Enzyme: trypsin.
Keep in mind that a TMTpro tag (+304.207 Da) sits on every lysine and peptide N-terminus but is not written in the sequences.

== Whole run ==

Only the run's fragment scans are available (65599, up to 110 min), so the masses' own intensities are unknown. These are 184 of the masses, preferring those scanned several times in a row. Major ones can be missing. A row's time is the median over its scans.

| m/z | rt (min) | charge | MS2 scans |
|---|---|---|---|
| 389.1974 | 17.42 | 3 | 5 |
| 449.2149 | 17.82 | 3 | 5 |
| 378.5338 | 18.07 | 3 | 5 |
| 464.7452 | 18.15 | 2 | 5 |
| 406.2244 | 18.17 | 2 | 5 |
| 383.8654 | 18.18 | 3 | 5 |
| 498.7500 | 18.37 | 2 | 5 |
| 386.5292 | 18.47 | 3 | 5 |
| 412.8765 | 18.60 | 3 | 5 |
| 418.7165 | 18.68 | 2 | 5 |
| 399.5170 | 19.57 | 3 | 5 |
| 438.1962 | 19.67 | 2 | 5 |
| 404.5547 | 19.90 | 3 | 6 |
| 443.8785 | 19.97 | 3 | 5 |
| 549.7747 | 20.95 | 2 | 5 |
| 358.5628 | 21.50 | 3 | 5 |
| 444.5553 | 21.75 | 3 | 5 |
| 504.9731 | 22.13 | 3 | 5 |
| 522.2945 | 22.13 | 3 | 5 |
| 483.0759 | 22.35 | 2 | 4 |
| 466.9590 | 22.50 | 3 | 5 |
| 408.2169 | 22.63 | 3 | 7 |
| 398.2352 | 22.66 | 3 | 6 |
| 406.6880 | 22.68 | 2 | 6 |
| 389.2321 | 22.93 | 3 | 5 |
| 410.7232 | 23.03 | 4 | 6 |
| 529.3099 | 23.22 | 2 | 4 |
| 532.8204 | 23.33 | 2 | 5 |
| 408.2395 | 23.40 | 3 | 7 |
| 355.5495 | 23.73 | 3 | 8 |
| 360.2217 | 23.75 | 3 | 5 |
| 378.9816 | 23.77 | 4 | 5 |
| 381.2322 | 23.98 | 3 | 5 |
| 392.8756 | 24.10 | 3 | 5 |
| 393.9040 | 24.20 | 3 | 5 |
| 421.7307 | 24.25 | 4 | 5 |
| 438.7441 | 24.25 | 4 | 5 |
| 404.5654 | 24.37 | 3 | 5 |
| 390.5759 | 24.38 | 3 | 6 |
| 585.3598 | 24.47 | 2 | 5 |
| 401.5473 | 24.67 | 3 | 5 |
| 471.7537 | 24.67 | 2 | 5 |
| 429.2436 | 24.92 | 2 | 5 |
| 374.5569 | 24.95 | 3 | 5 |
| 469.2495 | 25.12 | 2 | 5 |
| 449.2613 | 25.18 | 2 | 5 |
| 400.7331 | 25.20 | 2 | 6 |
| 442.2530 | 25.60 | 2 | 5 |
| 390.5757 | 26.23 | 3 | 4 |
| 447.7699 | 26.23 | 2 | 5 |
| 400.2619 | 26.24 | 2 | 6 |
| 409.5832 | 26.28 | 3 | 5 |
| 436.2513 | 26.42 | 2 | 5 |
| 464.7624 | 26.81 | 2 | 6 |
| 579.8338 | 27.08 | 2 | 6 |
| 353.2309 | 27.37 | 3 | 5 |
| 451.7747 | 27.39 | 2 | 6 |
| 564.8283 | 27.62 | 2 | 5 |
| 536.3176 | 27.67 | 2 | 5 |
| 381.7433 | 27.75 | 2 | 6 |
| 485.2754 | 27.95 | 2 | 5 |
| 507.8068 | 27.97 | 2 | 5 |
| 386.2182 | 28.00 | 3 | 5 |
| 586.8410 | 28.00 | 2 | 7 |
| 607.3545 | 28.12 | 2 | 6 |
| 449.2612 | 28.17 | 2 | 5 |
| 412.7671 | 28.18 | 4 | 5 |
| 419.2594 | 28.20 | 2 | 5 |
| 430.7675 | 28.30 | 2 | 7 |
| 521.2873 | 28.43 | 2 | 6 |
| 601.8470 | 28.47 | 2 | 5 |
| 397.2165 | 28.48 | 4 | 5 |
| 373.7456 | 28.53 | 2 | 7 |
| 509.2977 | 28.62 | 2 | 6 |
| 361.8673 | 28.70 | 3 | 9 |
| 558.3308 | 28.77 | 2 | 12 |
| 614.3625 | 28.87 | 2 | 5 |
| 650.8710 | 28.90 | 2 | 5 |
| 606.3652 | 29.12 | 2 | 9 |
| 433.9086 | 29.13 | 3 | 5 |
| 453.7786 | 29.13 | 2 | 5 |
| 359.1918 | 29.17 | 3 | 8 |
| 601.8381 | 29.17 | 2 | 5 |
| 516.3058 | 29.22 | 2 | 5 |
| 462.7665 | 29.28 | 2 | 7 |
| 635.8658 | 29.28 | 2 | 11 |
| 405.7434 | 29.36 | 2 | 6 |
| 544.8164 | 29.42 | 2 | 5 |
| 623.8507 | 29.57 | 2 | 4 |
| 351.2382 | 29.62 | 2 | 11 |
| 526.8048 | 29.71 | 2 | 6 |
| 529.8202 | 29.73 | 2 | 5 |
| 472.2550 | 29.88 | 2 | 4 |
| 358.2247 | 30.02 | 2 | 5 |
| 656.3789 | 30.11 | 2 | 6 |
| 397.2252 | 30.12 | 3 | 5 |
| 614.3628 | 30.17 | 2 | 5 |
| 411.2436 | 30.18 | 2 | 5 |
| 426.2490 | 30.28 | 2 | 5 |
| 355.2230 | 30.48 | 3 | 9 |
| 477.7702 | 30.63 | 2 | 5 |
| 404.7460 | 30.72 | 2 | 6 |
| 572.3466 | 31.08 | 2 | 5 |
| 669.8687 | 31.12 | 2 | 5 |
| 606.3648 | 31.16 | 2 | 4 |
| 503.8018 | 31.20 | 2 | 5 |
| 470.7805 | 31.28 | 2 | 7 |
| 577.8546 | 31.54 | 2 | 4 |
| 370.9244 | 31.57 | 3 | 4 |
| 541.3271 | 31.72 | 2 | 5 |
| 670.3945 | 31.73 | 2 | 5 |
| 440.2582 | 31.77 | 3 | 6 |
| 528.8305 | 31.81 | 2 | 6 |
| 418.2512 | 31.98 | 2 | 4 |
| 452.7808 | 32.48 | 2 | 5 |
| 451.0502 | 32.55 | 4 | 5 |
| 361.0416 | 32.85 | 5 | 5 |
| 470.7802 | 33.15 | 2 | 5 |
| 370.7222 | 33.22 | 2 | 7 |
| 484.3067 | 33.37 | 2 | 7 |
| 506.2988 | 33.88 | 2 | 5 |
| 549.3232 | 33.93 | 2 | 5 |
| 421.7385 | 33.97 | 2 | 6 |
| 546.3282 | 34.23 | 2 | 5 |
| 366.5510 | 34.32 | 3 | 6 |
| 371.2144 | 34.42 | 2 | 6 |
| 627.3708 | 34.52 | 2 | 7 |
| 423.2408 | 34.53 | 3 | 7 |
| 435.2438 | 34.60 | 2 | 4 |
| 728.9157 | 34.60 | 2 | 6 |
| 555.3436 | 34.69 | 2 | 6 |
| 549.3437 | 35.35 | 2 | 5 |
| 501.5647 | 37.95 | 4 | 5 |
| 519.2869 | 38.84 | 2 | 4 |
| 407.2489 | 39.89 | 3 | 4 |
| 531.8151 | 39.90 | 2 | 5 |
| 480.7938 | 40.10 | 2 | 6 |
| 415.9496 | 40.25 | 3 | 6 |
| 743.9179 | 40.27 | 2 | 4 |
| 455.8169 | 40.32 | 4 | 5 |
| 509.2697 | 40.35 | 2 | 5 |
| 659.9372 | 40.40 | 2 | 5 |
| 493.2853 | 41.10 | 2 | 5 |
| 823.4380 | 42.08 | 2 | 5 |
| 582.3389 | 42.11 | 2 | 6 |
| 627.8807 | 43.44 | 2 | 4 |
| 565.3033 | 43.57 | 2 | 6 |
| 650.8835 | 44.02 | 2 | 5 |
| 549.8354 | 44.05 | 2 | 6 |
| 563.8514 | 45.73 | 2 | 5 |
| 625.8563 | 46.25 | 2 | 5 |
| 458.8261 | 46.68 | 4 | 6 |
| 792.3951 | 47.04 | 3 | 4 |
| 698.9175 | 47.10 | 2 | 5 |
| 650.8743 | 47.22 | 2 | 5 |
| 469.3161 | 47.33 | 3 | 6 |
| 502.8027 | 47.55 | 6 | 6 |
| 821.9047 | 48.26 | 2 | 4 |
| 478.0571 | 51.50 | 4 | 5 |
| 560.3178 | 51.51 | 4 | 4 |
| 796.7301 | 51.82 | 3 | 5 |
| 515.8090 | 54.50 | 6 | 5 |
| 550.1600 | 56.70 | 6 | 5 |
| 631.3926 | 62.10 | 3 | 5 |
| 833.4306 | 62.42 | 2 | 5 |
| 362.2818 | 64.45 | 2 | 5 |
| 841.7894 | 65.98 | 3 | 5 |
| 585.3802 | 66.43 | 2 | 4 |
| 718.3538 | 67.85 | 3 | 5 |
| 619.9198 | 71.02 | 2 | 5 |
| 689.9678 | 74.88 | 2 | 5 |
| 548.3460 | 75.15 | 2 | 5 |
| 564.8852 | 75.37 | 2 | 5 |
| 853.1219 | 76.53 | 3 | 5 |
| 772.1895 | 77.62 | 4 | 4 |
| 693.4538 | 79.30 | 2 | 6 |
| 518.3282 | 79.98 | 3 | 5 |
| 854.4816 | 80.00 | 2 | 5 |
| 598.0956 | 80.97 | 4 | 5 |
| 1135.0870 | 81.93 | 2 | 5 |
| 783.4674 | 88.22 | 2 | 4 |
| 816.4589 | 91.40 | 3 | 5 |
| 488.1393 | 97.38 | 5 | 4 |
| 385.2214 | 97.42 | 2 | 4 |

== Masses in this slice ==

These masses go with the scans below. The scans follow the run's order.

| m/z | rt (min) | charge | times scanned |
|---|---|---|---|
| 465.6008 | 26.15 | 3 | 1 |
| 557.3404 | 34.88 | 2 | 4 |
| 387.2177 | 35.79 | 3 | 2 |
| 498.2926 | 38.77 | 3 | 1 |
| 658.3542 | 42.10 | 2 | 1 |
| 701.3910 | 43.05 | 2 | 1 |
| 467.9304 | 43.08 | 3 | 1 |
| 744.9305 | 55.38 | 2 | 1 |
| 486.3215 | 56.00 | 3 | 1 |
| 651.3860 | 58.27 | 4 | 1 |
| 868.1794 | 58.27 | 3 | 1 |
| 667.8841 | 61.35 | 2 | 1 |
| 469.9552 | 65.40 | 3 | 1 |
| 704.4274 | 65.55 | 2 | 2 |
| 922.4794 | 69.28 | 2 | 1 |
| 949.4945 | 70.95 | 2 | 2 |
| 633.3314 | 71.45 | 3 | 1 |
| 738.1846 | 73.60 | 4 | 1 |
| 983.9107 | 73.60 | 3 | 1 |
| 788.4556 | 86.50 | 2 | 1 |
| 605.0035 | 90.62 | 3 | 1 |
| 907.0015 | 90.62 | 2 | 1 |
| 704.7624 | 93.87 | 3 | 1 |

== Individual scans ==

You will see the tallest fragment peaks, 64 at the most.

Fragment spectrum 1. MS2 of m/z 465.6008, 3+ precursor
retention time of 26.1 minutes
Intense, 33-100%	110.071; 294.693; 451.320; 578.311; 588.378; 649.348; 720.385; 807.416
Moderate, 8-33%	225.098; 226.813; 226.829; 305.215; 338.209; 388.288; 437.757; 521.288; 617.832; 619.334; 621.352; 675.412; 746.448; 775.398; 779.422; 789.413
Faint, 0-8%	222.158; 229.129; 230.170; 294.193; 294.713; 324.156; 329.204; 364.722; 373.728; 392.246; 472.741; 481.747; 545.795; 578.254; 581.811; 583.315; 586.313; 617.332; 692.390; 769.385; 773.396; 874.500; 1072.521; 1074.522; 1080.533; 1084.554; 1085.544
Interpretation: SEGAASHK
Confidence: near certain
Other possibilities: none
Ions assigned: 451.320 -> y1; 588.378 -> y2; 294.693 -> y2^2; 675.412 -> y3; 338.209 -> y3^2; 746.448 -> y4; 373.728 -> y4^2; 874.500 -> y6; 437.757 -> y6^2; 392.246 -> b1; 521.288 -> b2; 578.311 -> b3; 649.348 -> b4; 720.385 -> b5; 807.416 -> b6; 472.741 -> b7^2; 329.204 -> y3-H2O^2; 364.722 -> y4-H2O^2; 789.413 -> b6-H2O; 621.352 -> a4; 692.390 -> a5; 779.422 -> a6; 225.098 -> int(SH); 110.071 -> immonium H; 305.215 -> cleaved tag

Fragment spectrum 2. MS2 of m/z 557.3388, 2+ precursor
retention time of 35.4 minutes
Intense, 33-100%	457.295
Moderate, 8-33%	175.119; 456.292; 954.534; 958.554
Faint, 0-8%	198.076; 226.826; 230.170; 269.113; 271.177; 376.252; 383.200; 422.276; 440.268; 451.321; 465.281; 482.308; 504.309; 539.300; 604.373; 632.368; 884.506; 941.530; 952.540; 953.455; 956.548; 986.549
Interpretation: AQQPPIR
Confidence: very likely
Other possibilities: none
Ions assigned: 175.119 -> y1; 482.308 -> y4; 376.252 -> b1; 504.309 -> b2; 632.368 -> b3; 271.177 -> y2-NH3; 465.281 -> y4-NH3; 604.373 -> a3

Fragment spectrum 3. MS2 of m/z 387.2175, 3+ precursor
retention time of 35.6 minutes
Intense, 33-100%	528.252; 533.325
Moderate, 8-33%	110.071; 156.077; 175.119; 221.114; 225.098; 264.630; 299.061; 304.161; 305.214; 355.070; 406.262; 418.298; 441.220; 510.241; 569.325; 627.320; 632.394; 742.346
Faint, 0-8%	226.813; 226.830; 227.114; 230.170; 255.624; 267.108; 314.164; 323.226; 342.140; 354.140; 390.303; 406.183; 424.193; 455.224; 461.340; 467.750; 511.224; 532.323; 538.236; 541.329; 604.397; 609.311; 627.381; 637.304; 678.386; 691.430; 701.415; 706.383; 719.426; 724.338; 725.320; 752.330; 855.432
Interpretation: LDVSHER
Confidence: near certain
Other possibilities: none
Ions assigned: 175.119 -> y1; 304.161 -> y2; 441.220 -> y3; 221.114 -> y3^2; 528.252 -> y4; 264.630 -> y4^2; 627.320 -> y5; 314.164 -> y5^2; 742.346 -> y6; 418.298 -> b1; 533.325 -> b2; 632.394 -> b3; 719.426 -> b4; 424.193 -> y3-NH3; 510.241 -> y4-H2O; 511.224 -> y4-NH3; 255.624 -> y4-H2O^2; 609.311 -> y5-H2O; 724.338 -> y6-H2O; 725.320 -> y6-NH3; 701.415 -> b4-H2O; 390.303 -> a1; 604.397 -> a3; 691.430 -> a4; 225.098 -> int(SH); 267.108 -> int(HE); 354.140 -> int(SHE); 110.071 -> immonium H; 305.214 -> cleaved tag

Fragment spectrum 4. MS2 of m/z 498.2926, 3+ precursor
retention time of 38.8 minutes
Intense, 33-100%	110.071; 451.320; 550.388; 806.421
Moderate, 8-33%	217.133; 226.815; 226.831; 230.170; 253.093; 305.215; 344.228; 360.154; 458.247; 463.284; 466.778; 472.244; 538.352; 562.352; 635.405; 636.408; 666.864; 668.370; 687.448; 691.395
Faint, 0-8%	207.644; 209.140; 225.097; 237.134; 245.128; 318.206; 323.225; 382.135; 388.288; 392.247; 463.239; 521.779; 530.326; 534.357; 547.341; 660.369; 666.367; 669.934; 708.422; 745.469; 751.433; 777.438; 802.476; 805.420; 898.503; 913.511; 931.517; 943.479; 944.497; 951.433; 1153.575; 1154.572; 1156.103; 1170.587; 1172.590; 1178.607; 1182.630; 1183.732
Interpretation: SAVEDHVK
Confidence: near certain
Other possibilities: none
Ions assigned: 451.320 -> y1; 550.388 -> y2; 687.448 -> y3; 344.228 -> y3^2; 802.476 -> y4; 931.517 -> y5; 392.247 -> b1; 463.284 -> b2; 562.352 -> b3; 691.395 -> b4; 806.421 -> b5; 943.479 -> b6; 472.244 -> b6^2; 521.779 -> b7^2; 913.511 -> y5-H2O; 463.239 -> b6-H2O^2; 534.357 -> a3; 209.140 -> int(HV-CO); 225.097 -> int(DH-CO); 237.134 -> int(HV); 253.093 -> int(DH); 382.135 -> int(EDH); 110.071 -> immonium H; 305.215 -> cleaved tag

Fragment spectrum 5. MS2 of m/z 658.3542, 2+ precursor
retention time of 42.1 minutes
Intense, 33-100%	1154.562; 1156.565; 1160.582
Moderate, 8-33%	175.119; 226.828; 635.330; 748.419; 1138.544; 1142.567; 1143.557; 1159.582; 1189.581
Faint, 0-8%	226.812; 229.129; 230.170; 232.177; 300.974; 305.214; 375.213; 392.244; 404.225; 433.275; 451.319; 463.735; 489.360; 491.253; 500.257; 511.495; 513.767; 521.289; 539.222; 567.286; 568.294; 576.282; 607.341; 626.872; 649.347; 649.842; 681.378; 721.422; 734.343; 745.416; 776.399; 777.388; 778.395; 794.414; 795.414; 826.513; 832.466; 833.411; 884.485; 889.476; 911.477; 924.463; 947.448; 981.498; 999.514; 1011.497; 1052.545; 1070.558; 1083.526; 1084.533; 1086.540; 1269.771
Interpretation: SENLYSAAR via the M+1 peak
Confidence: near certain
Other possibilities: none
Ions assigned: 175.119 -> y1; 404.225 -> y4; 567.286 -> y5; 794.414 -> y7; 392.244 -> b1; 521.289 -> b2; 635.330 -> b3; 748.419 -> b4; 911.477 -> b5; 229.129 -> y2-NH3; 776.399 -> y7-H2O; 777.388 -> y7-NH3; 607.341 -> a3; 305.214 -> cleaved tag; 568.294 -> y5 M+1; 778.395 -> y7-NH3 M+1; 795.414 -> y7 M+1

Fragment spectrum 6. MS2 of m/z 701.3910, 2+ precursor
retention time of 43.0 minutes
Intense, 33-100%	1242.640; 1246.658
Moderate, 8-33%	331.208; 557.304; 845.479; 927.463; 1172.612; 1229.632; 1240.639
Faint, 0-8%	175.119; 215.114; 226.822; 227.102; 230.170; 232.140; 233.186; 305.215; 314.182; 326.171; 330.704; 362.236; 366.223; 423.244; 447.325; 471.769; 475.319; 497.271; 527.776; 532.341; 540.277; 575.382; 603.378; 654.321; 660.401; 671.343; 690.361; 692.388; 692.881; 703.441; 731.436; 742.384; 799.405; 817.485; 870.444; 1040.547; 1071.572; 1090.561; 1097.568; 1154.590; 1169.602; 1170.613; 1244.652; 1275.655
Interpretation: GLGAGANPEVGR
Confidence: near certain
Other possibilities: none
Ions assigned: 175.119 -> y1; 232.140 -> y2; 331.208 -> y3; 557.304 -> y5; 671.343 -> y6; 742.384 -> y7; 799.405 -> y8; 870.444 -> y9; 927.463 -> y10; 1040.547 -> y11; 362.236 -> b1; 475.319 -> b2; 532.341 -> b3; 603.378 -> b4; 660.401 -> b5; 731.436 -> b6; 845.479 -> b7; 1071.572 -> b9; 215.114 -> y2-NH3; 314.182 -> y3-NH3; 540.277 -> y5-NH3; 654.321 -> y6-NH3; 447.325 -> a2; 575.382 -> a4; 703.441 -> a6; 817.485 -> a7; 692.388 -> parent-H2O^2; 692.881 -> parent-NH3^2; 326.171 -> int(PEV); 305.215 -> cleaved tag

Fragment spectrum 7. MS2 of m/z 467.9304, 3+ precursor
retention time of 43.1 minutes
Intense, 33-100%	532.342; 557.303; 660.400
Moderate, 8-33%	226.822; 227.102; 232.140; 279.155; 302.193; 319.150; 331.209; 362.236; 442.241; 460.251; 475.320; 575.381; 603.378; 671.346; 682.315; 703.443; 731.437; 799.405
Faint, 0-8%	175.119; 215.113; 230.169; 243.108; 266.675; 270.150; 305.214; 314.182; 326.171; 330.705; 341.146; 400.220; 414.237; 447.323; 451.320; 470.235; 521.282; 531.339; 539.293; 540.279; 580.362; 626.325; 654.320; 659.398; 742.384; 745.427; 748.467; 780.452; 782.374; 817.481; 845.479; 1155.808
Same neutral mass as scan 6, in a different charge state and at about the same time. Recurring here: that scan's b7, y1, y2, y3, y5, y6, y7 and y8.
Interpretation: GLGAGANPEVGR
Confidence: near certain
Other possibilities: none
Ions assigned: 175.119 -> y1; 232.140 -> y2; 331.209 -> y3; 460.251 -> y4; 557.303 -> y5; 279.155 -> y5^2; 671.346 -> y6; 742.384 -> y7; 799.405 -> y8; 362.236 -> b1; 475.320 -> b2; 532.342 -> b3; 603.378 -> b4; 660.400 -> b5; 731.437 -> b6; 845.479 -> b7; 215.113 -> y2-NH3; 314.182 -> y3-NH3; 442.241 -> y4-H2O; 539.293 -> y5-H2O; 540.279 -> y5-NH3; 270.150 -> y5-H2O^2; 654.320 -> y6-NH3; 782.374 -> y8-NH3; 447.323 -> a2; 575.381 -> a4; 703.443 -> a6; 817.481 -> a7; 227.102 -> int(PE); 243.108 -> int(GAN); 326.171 -> int(PEV); 341.146 -> int(NPE); 305.214 -> cleaved tag

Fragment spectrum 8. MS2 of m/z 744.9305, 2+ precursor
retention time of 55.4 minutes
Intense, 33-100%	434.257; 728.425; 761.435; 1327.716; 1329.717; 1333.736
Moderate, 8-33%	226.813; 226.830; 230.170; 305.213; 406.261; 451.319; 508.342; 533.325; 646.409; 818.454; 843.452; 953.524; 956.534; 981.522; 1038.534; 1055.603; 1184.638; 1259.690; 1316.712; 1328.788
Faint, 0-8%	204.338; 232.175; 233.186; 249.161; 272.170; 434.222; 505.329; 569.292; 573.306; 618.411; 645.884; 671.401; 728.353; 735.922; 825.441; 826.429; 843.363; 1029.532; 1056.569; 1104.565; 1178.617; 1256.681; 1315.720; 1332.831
Interpretation: EVIDGYGK
Confidence: near certain
Other possibilities: none
Ions assigned: 451.319 -> y1; 508.342 -> y2; 671.401 -> y3; 728.425 -> y4; 843.452 -> y5; 956.534 -> y6; 1055.603 -> y7; 434.257 -> b1; 533.325 -> b2; 646.409 -> b3; 761.435 -> b4; 818.454 -> b5; 981.522 -> b6; 1038.534 -> b7; 825.441 -> y5-H2O; 826.429 -> y5-NH3; 406.261 -> a1; 505.329 -> a2; 618.411 -> a3; 953.524 -> a6; 735.922 -> parent-H2O^2; 305.213 -> cleaved tag

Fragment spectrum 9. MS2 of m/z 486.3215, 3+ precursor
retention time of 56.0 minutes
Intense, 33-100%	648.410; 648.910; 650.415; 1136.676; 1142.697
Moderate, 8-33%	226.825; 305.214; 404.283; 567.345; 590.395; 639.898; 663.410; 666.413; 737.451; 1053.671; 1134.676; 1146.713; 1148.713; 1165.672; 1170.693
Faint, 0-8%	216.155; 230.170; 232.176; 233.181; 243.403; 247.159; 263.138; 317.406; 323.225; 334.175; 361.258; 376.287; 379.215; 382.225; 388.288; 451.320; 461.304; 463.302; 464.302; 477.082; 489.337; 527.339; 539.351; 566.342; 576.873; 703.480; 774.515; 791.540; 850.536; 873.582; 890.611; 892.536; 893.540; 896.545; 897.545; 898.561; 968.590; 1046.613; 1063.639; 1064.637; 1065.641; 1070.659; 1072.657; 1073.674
Interpretation: VYVAIKR
Confidence: near certain
Other possibilities: none
Ions assigned: 791.540 -> y4; 890.611 -> y5; 1053.671 -> y6; 527.339 -> y6^2; 404.283 -> b1; 567.345 -> b2; 666.413 -> b3; 737.451 -> b4; 850.536 -> b5; 590.395 -> y2-NH3; 703.480 -> y3-NH3; 774.515 -> y4-NH3; 873.582 -> y5-NH3; 376.287 -> a1; 539.351 -> a2; 334.175 -> int(YVA); 305.214 -> cleaved tag

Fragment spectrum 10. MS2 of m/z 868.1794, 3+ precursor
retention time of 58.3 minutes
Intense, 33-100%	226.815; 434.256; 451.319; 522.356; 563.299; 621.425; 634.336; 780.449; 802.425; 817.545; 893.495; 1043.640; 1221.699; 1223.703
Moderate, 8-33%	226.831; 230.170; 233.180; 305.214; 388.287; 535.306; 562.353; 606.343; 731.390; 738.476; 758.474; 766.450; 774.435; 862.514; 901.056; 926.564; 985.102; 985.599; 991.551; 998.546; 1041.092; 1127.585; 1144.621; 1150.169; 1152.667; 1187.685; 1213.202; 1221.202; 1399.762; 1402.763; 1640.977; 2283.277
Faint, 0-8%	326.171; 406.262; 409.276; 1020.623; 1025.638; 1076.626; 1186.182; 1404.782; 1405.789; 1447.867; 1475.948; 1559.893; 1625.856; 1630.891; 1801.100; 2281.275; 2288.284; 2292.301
Interpretation: EEAPAPVEKPEPVVAK
Confidence: near certain
Other possibilities: none
Ions assigned: 451.319 -> y1; 522.356 -> y2; 621.425 -> y3; 817.545 -> y5; 409.276 -> y5^2; 1043.640 -> y7; 1475.948 -> y8; 738.476 -> y8^2; 1801.100 -> y11; 901.056 -> y11^2; 985.102 -> y13^2; 1020.623 -> y14^2; 434.256 -> b1; 563.299 -> b2; 634.336 -> b3; 731.390 -> b4; 802.425 -> b5; 998.546 -> b7; 1127.585 -> b8; 1559.893 -> b9; 780.449 -> b9^2; 893.495 -> b11^2; 991.551 -> b13^2; 1041.092 -> b14^2; 1025.638 -> y7-H2O; 406.262 -> a1; 535.306 -> a2; 606.343 -> a3; 774.435 -> a5; 326.171 -> int(PVE); 562.353 -> int(EK); 758.474 -> int(PVEK); 926.564 -> int(PAPVEK); 305.214 -> cleaved tag; 985.599 -> y13^2 M+1

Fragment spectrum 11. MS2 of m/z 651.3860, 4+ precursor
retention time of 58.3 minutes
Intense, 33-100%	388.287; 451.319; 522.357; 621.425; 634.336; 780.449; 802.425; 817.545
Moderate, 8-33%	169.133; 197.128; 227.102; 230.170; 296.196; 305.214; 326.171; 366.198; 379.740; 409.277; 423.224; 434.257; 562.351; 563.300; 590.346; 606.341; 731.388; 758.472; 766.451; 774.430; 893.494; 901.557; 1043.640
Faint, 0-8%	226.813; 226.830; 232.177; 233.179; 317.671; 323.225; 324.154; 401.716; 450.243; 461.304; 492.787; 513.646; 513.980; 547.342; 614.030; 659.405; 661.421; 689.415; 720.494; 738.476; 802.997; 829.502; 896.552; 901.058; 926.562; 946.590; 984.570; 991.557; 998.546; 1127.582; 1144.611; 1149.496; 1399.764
The same neutral mass as scan 10, at another charge and at about the same time. The peaks in common include that scan's y1, y2, y3, y5, y5^2, y7, y8^2 and y11^2.
Interpretation: EEAPAPVEKPEPVVAK
Confidence: near certain
Other possibilities: none
Ions assigned: 451.319 -> y1; 522.357 -> y2; 621.425 -> y3; 720.494 -> y4; 817.545 -> y5; 409.277 -> y5^2; 946.590 -> y6; 1043.640 -> y7; 738.476 -> y8^2; 802.997 -> y9^2; 901.058 -> y11^2; 434.257 -> b1; 563.300 -> b2; 634.336 -> b3; 731.388 -> b4; 802.425 -> b5; 998.546 -> b7; 1127.582 -> b8; 780.449 -> b9^2; 893.494 -> b11^2; 991.557 -> b13^2; 606.341 -> a3; 774.430 -> a5; 169.133 -> int(PV-CO); 197.128 -> int(PV); 227.102 -> int(PE); 296.196 -> int(PVV); 324.154 -> int(PEP); 326.171 -> int(PVE); 423.224 -> int(PEPV); 562.351 -> int(EK); 659.405 -> int(EKP); 661.421 -> int(VEK); 758.472 -> int(PVEK); 926.562 -> int(PAPVEK); 984.570 -> int(PVEKPE); 305.214 -> cleaved tag; 901.557 -> y11^2 M+1

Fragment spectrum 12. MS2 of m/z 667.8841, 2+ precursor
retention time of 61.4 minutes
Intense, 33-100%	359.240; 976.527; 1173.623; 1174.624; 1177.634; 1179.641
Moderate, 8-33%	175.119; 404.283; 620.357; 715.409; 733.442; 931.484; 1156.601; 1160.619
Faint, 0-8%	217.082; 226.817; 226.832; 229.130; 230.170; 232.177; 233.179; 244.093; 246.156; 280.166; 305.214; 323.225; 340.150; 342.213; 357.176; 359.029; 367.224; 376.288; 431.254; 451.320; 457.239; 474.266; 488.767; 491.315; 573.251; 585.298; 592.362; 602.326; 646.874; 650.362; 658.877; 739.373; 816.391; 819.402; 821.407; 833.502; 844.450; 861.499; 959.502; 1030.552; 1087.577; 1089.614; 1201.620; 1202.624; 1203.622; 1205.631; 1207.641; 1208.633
Interpretation: VSELQDIAR
Confidence: near certain
Other possibilities: none
Ions assigned: 175.119 -> y1; 246.156 -> y2; 359.240 -> y3; 474.266 -> y4; 602.326 -> y5; 715.409 -> y6; 844.450 -> y7; 931.484 -> y8; 404.283 -> b1; 491.315 -> b2; 620.357 -> b3; 733.442 -> b4; 861.499 -> b5; 976.527 -> b6; 1089.614 -> b7; 229.130 -> y2-NH3; 342.213 -> y3-NH3; 457.239 -> y4-NH3; 585.298 -> y5-NH3; 959.502 -> b6-NH3; 376.288 -> a1; 592.362 -> a3; 833.502 -> a5; 658.877 -> parent-H2O^2; 357.176 -> int(LQD); 305.214 -> cleaved tag

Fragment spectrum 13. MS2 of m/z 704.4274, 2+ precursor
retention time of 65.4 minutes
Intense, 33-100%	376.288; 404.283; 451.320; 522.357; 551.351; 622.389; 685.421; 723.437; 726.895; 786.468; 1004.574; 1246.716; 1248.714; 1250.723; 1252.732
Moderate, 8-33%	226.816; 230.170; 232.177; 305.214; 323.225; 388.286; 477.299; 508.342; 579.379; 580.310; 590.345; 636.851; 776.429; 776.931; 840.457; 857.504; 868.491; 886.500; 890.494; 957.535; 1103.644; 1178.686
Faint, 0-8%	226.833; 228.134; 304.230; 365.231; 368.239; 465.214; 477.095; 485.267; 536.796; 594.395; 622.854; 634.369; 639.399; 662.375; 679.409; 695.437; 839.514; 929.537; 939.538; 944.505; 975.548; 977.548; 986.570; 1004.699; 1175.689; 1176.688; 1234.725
Interpretation: VFATYAK
Confidence: near certain
Other possibilities: none
Ions assigned: 451.320 -> y1; 522.357 -> y2; 685.421 -> y3; 786.468 -> y4; 857.504 -> y5; 1004.574 -> y6; 404.283 -> b1; 551.351 -> b2; 622.389 -> b3; 723.437 -> b4; 886.500 -> b5; 957.535 -> b6; 986.570 -> y6-H2O; 868.491 -> b5-H2O; 376.288 -> a1; 594.395 -> a3; 695.437 -> a4; 929.537 -> a6; 305.214 -> cleaved tag

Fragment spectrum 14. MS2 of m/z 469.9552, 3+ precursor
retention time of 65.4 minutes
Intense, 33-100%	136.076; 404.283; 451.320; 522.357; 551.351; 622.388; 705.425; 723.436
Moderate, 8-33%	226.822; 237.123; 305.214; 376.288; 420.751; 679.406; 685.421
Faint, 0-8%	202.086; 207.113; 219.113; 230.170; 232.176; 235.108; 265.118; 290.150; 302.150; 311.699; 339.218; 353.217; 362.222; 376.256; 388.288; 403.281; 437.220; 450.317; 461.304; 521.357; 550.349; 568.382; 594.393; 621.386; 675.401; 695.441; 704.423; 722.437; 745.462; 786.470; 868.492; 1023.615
The same neutral mass as scan 13, at another charge and at about the same time. Recurring here: scan 13's b1, b2, b3, b4, y1, y2, y3 and y4.
Interpretation: VFATYAK
Confidence: near certain
Other possibilities: none
Ions assigned: 451.320 -> y1; 522.357 -> y2; 685.421 -> y3; 786.470 -> y4; 404.283 -> b1; 551.351 -> b2; 622.388 -> b3; 723.436 -> b4; 705.425 -> b4-H2O; 868.492 -> b5-H2O; 376.288 -> a1; 594.393 -> a3; 695.441 -> a4; 704.423 -> parent^2; 207.113 -> int(YA-CO); 219.113 -> int(FA); 235.108 -> int(YA); 237.123 -> int(TY-CO); 265.118 -> int(TY); 136.076 -> immonium Y; 305.214 -> cleaved tag

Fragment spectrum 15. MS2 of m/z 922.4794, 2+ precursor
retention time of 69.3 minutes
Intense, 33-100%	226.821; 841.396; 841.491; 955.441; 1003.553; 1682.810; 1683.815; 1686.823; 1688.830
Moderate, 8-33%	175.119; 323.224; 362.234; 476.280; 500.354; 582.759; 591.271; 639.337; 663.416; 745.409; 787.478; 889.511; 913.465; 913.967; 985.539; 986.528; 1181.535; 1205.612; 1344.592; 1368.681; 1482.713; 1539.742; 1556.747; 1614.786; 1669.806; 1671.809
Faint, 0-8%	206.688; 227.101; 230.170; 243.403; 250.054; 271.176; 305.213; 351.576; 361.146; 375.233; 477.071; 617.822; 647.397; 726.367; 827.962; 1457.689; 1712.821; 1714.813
Interpretation: GNYSDNPEYLVLR
Confidence: near certain
Other possibilities: none
Ions assigned: 175.119 -> y1; 500.354 -> y4; 663.416 -> y5; 889.511 -> y7; 1003.553 -> y8; 1205.612 -> y10; 1368.681 -> y11; 1482.713 -> y12; 362.234 -> b1; 476.280 -> b2; 639.337 -> b3; 726.367 -> b4; 841.396 -> b5; 955.441 -> b6; 1181.535 -> b8; 1344.592 -> b9; 1457.689 -> b10; 1556.747 -> b11; 271.176 -> y2-NH3; 985.539 -> y8-H2O; 986.528 -> y8-NH3; 913.465 -> parent-H2O^2; 913.967 -> parent-NH3^2; 305.213 -> cleaved tag

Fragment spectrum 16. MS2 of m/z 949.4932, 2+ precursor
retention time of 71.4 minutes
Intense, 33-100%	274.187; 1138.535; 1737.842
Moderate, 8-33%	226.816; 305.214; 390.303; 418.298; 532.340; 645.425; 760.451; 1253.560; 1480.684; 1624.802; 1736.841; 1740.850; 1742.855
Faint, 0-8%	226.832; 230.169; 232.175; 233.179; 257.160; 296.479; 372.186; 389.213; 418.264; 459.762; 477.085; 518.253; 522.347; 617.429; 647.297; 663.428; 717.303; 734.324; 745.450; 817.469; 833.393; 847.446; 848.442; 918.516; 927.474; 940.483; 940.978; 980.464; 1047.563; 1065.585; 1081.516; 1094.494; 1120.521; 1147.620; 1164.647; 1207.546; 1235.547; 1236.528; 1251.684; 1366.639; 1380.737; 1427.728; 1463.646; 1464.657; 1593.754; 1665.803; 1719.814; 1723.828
Interpretation: INLN(deam)GSFVTEEDVR
Confidence: near certain
Other possibilities: none
Ions assigned: 274.187 -> y2; 389.213 -> y3; 518.253 -> y4; 647.297 -> y5; 1081.516 -> y9; 1138.535 -> y10; 1253.560 -> y11; 1366.639 -> y12; 1480.684 -> y13; 418.298 -> b1; 532.340 -> b2; 645.425 -> b3; 760.451 -> b4; 817.469 -> b5; 1251.684 -> b9; 1380.737 -> b10; 1624.802 -> b12; 257.160 -> y2-NH3; 372.186 -> y3-NH3; 1120.521 -> y10-H2O; 1235.547 -> y11-H2O; 1236.528 -> y11-NH3; 1463.646 -> y13-NH3; 390.303 -> a1; 617.429 -> a3; 940.483 -> parent-H2O^2; 940.978 -> parent-NH3^2; 305.214 -> cleaved tag; 1464.657 -> y13-NH3 M+1

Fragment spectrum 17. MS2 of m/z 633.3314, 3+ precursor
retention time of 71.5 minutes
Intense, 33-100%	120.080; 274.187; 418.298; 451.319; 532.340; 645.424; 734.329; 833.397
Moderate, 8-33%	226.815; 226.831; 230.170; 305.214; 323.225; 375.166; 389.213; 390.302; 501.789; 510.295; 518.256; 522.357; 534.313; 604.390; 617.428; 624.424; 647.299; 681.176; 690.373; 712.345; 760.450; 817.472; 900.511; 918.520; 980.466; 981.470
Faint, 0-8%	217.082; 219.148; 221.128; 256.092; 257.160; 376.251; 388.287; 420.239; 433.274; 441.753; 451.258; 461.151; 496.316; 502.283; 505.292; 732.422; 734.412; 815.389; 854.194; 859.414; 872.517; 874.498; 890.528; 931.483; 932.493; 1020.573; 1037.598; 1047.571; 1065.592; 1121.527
Same neutral mass as scan 16, in a different charge state and at about the same time. Recurring here: scan 16's b2, b3, b4, b5, y2, y3, y4 and y5.
Interpretation: INLN(deam)GSFVTEEDVR
Confidence: very likely
Other possibilities: none
Ions assigned: 274.187 -> y2; 389.213 -> y3; 518.256 -> y4; 647.299 -> y5; 418.298 -> b1; 532.340 -> b2; 645.424 -> b3; 760.450 -> b4; 817.472 -> b5; 257.160 -> y2-NH3; 390.302 -> a1; 617.428 -> a3; 120.080 -> immonium F; 305.214 -> cleaved tag

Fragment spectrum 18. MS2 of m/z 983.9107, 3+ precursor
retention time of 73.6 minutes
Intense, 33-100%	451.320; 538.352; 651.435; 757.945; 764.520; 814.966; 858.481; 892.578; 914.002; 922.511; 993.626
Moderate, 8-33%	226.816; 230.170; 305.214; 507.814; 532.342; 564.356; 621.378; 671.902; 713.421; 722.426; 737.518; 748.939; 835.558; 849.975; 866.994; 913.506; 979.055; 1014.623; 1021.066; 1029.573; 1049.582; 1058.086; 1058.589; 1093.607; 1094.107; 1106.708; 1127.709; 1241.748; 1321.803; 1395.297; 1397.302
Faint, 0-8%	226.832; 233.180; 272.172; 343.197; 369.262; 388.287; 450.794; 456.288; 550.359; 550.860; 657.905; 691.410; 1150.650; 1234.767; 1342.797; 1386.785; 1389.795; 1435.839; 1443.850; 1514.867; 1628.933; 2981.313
Interpretation: KYNLNTTANSQLTGALLSK
Confidence: near certain
Other possibilities: none
Ions assigned: 451.320 -> y1; 538.352 -> y2; 651.435 -> y3; 764.520 -> y4; 835.558 -> y5; 892.578 -> y6; 993.626 -> y7; 1106.708 -> y8; 1234.767 -> y9; 1321.803 -> y10; 1435.839 -> y11; 737.518 -> b1; 369.262 -> b1^2; 450.794 -> b2^2; 1014.623 -> b3; 507.814 -> b3^2; 1127.709 -> b4; 564.356 -> b4^2; 1241.748 -> b5; 621.378 -> b5^2; 1342.797 -> b6; 671.902 -> b6^2; 1443.850 -> b7; 722.426 -> b7^2; 757.945 -> b8^2; 1628.933 -> b9; 814.966 -> b9^2; 858.481 -> b10^2; 922.511 -> b11^2; 979.055 -> b12^2; 1029.573 -> b13^2; 1058.086 -> b14^2; 1093.607 -> b15^2; 713.421 -> b7-H2O^2; 748.939 -> b8-H2O^2; 849.975 -> b10-NH3^2; 913.506 -> b11-H2O^2; 914.002 -> b11-NH3^2; 1021.066 -> b13-NH3^2; 1049.582 -> b14-NH3^2; 343.197 -> int(QLT); 305.214 -> cleaved tag; 1058.589 -> b14^2 M+1; 1094.107 -> b15^2 M+1

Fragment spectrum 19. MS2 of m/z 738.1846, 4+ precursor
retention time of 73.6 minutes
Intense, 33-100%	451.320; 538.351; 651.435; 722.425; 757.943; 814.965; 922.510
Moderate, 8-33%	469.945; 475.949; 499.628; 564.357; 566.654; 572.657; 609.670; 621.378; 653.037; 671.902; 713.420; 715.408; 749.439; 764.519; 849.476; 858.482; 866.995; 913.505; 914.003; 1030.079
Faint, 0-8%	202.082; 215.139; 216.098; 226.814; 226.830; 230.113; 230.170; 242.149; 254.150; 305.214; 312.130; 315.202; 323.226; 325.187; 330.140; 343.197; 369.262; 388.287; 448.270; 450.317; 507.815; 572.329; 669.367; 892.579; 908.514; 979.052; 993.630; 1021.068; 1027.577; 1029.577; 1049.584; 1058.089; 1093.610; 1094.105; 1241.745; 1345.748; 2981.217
The same neutral mass as scan 18, at another charge and at about the same time. The peaks in common include scan 18's b14^2, b15^2, y1, y2, y3, y4, y6 and y7.
Interpretation: KYNLNTTANSQLTGALLSK
Confidence: near certain
Other possibilities: none
Ions assigned: 451.320 -> y1; 538.351 -> y2; 651.435 -> y3; 764.519 -> y4; 892.579 -> y6; 993.630 -> y7; 369.262 -> b1^2; 507.815 -> b3^2; 564.357 -> b4^2; 1241.745 -> b5; 621.378 -> b5^2; 671.902 -> b6^2; 722.425 -> b7^2; 757.943 -> b8^2; 814.965 -> b9^2; 858.482 -> b10^2; 922.510 -> b11^2; 979.052 -> b12^2; 1029.577 -> b13^2; 1058.089 -> b14^2; 1093.610 -> b15^2; 713.420 -> b7-H2O^2; 849.476 -> b10-H2O^2; 913.505 -> b11-H2O^2; 914.003 -> b11-NH3^2; 1021.068 -> b13-NH3^2; 202.082 -> int(NS); 215.139 -> int(LT); 216.098 -> int(NT); 230.113 -> int(TGA); 242.149 -> int(QL); 312.130 -> int(NSQ-H2O); 325.187 -> int(QLT-H2O); 330.140 -> int(NSQ); 343.197 -> int(QLT); 305.214 -> cleaved tag; 1030.079 -> b13^2 M+1; 1094.105 -> b15^2 M+1

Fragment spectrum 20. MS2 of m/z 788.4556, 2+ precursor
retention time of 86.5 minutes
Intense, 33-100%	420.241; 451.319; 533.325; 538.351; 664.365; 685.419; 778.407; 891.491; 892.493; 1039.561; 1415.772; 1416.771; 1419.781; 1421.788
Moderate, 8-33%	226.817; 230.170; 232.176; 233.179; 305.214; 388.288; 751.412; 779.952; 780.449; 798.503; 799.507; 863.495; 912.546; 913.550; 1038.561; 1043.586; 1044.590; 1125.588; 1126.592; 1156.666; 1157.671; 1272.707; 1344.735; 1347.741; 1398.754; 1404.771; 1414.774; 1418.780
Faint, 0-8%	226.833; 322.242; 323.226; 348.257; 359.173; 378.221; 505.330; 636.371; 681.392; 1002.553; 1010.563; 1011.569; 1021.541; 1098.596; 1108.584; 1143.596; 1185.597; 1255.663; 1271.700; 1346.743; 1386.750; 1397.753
Interpretation: DLMNLFSK
Confidence: near certain
Other possibilities: none
Ions assigned: 451.319 -> y1; 538.351 -> y2; 685.419 -> y3; 798.503 -> y4; 912.546 -> y5; 1043.586 -> y6; 1156.666 -> y7; 420.241 -> b1; 533.325 -> b2; 664.365 -> b3; 778.407 -> b4; 891.491 -> b5; 1038.561 -> b6; 1125.588 -> b7; 1021.541 -> b6-NH3; 505.330 -> a2; 636.371 -> a3; 863.495 -> a5; 1010.563 -> a6; 359.173 -> int(LMN); 305.214 -> cleaved tag; 892.493 -> b5 M+1; 1011.569 -> a6 M+1

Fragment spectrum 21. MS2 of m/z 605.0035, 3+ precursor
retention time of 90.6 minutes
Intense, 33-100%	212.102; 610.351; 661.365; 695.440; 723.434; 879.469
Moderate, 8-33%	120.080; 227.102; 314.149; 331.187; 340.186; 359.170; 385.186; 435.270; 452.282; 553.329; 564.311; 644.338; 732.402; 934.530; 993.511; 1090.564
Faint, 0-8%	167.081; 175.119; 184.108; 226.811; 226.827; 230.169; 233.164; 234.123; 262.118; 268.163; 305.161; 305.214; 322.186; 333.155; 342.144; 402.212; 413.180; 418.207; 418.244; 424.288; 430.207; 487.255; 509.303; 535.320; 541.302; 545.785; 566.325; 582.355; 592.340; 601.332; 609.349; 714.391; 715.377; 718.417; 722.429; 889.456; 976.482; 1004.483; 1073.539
Interpretation: FTGIPNFAPELFR
Confidence: near certain
Other possibilities: none
Ions assigned: 175.119 -> y1; 322.186 -> y2; 435.270 -> y3; 564.311 -> y4; 661.365 -> y5; 331.187 -> y5^2; 732.402 -> y6; 879.469 -> y7; 993.511 -> y8; 1090.564 -> y9; 545.785 -> y9^2; 452.282 -> b1; 553.329 -> b2; 610.351 -> b3; 723.434 -> b4; 934.530 -> b6; 305.161 -> y2-NH3; 418.244 -> y3-NH3; 644.338 -> y5-NH3; 714.391 -> y6-H2O; 715.377 -> y6-NH3; 976.482 -> y8-NH3; 1073.539 -> y9-NH3; 535.320 -> b2-H2O; 592.340 -> b3-H2O; 424.288 -> a1; 582.355 -> a3; 695.440 -> a4; 184.108 -> int(PN-CO); 212.102 -> int(PN); 227.102 -> int(PE); 234.123 -> int(NF-CO); 262.118 -> int(NF); 268.163 -> int(GIP); 333.155 -> int(NFA); 340.186 -> int(PEL); 359.170 -> int(PNF); 430.207 -> int(PNFA); 487.255 -> int(PELF); 120.080 -> immonium F; 305.214 -> cleaved tag

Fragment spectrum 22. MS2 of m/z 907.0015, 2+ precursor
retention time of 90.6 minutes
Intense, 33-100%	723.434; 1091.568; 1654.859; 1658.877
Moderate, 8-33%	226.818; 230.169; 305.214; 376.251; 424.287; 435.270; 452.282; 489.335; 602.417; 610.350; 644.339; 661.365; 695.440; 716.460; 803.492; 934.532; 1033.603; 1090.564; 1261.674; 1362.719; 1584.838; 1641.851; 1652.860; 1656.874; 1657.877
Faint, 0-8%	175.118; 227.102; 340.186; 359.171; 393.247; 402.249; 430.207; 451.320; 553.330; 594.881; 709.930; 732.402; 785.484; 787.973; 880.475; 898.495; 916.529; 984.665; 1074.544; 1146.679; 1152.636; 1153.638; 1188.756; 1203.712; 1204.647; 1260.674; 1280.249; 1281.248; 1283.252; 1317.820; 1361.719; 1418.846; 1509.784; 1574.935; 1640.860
The same neutral mass as scan 21, in a different charge state and at about the same time. Recurring here: scan 21's b3, b4, b6, y1, y3, y5, y6 and y9.
Interpretation: FTGIPNFAPELFR
Confidence: near certain
Other possibilities: none
Ions assigned: 175.118 -> y1; 435.270 -> y3; 661.365 -> y5; 732.402 -> y6; 1090.564 -> y9; 1260.674 -> y11; 1361.719 -> y12; 452.282 -> b1; 553.330 -> b2; 610.350 -> b3; 723.434 -> b4; 934.532 -> b6; 1152.636 -> b8; 644.339 -> y5-NH3; 424.287 -> a1; 695.440 -> a4; 898.495 -> parent-NH3^2; 340.186 -> int(PEL); 359.171 -> int(PNF); 430.207 -> int(PNFA); 305.214 -> cleaved tag; 1153.638 -> b8 M+1
Probably co-isolated: ALLNSMVIGVTEGFTKK [z=3] - 451.320 -> y1; 489.335 -> b2; 602.417 -> b3; 716.460 -> b4; 803.492 -> b5; 984.665 -> y3; 1033.603 -> b7; 1146.679 -> b8; 1188.756 -> y5; 1203.712 -> b9; 1418.846 -> y7; 1574.935 -> y9

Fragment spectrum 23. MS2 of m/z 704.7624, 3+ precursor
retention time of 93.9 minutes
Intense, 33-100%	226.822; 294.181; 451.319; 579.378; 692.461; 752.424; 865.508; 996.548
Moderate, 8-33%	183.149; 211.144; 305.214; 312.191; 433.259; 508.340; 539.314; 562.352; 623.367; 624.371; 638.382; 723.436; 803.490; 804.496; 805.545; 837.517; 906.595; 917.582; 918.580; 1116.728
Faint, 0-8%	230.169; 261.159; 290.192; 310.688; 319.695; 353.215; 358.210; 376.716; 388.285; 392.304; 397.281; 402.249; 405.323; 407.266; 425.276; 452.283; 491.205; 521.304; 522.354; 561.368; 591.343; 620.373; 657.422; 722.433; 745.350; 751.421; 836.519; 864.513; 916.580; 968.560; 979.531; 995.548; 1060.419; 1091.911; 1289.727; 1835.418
Interpretation: FSVNLMPLTLLQK
Confidence: near certain
Other possibilities: none
Ions assigned: 451.319 -> y1; 579.378 -> y2; 290.192 -> y2^2; 692.461 -> y3; 805.545 -> y4; 906.595 -> y5; 1116.728 -> y7; 452.283 -> b1; 539.314 -> b2; 638.382 -> b3; 752.424 -> b4; 865.508 -> b5; 996.548 -> b6; 561.368 -> y2-H2O; 562.352 -> y2-NH3; 521.304 -> b2-H2O; 620.373 -> b3-H2O; 979.531 -> b6-NH3; 1289.727 -> b9-H2O; 837.517 -> a5; 968.560 -> a6; 183.149 -> int(PL-CO); 211.144 -> int(PL); 294.181 -> int(PLT-H2O); 312.191 -> int(PLT); 425.276 -> int(PLTL); 305.214 -> cleaved tag
Probably co-isolated: ASQLVLPLFLVDGK [z=3] - 508.340 -> y2; 591.343 -> b3; 623.367 -> y3; 722.433 -> y4; 803.490 -> b5; 916.580 -> b6

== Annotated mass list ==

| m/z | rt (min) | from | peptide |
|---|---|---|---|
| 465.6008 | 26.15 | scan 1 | SEGAASHK |
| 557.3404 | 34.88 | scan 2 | AQQPPIR |
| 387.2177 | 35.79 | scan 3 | LDVSHER |
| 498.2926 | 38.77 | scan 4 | SAVEDHVK |
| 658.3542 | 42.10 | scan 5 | SENLYSAAR via the M+1 peak |
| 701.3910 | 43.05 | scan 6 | GLGAGANPEVGR |
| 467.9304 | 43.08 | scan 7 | GLGAGANPEVGR |
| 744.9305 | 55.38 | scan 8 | EVIDGYGK |
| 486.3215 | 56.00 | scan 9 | VYVAIKR |
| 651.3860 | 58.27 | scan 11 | EEAPAPVEKPEPVVAK |
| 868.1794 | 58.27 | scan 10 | EEAPAPVEKPEPVVAK |
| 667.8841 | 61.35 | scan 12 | VSELQDIAR |
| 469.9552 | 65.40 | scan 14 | VFATYAK |
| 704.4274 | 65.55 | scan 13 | VFATYAK |
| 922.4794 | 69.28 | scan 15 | GNYSDNPEYLVLR |
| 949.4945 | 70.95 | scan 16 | INLN(deam)GSFVTEEDVR |
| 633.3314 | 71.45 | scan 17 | INLN(deam)GSFVTEEDVR |
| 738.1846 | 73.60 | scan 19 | KYNLNTTANSQLTGALLSK |
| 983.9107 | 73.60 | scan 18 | KYNLNTTANSQLTGALLSK |
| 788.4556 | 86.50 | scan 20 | DLMNLFSK |
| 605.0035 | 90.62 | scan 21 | FTGIPNFAPELFR |
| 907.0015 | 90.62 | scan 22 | FTGIPNFAPELFR |
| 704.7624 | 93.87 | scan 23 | FSVNLMPLTLLQK |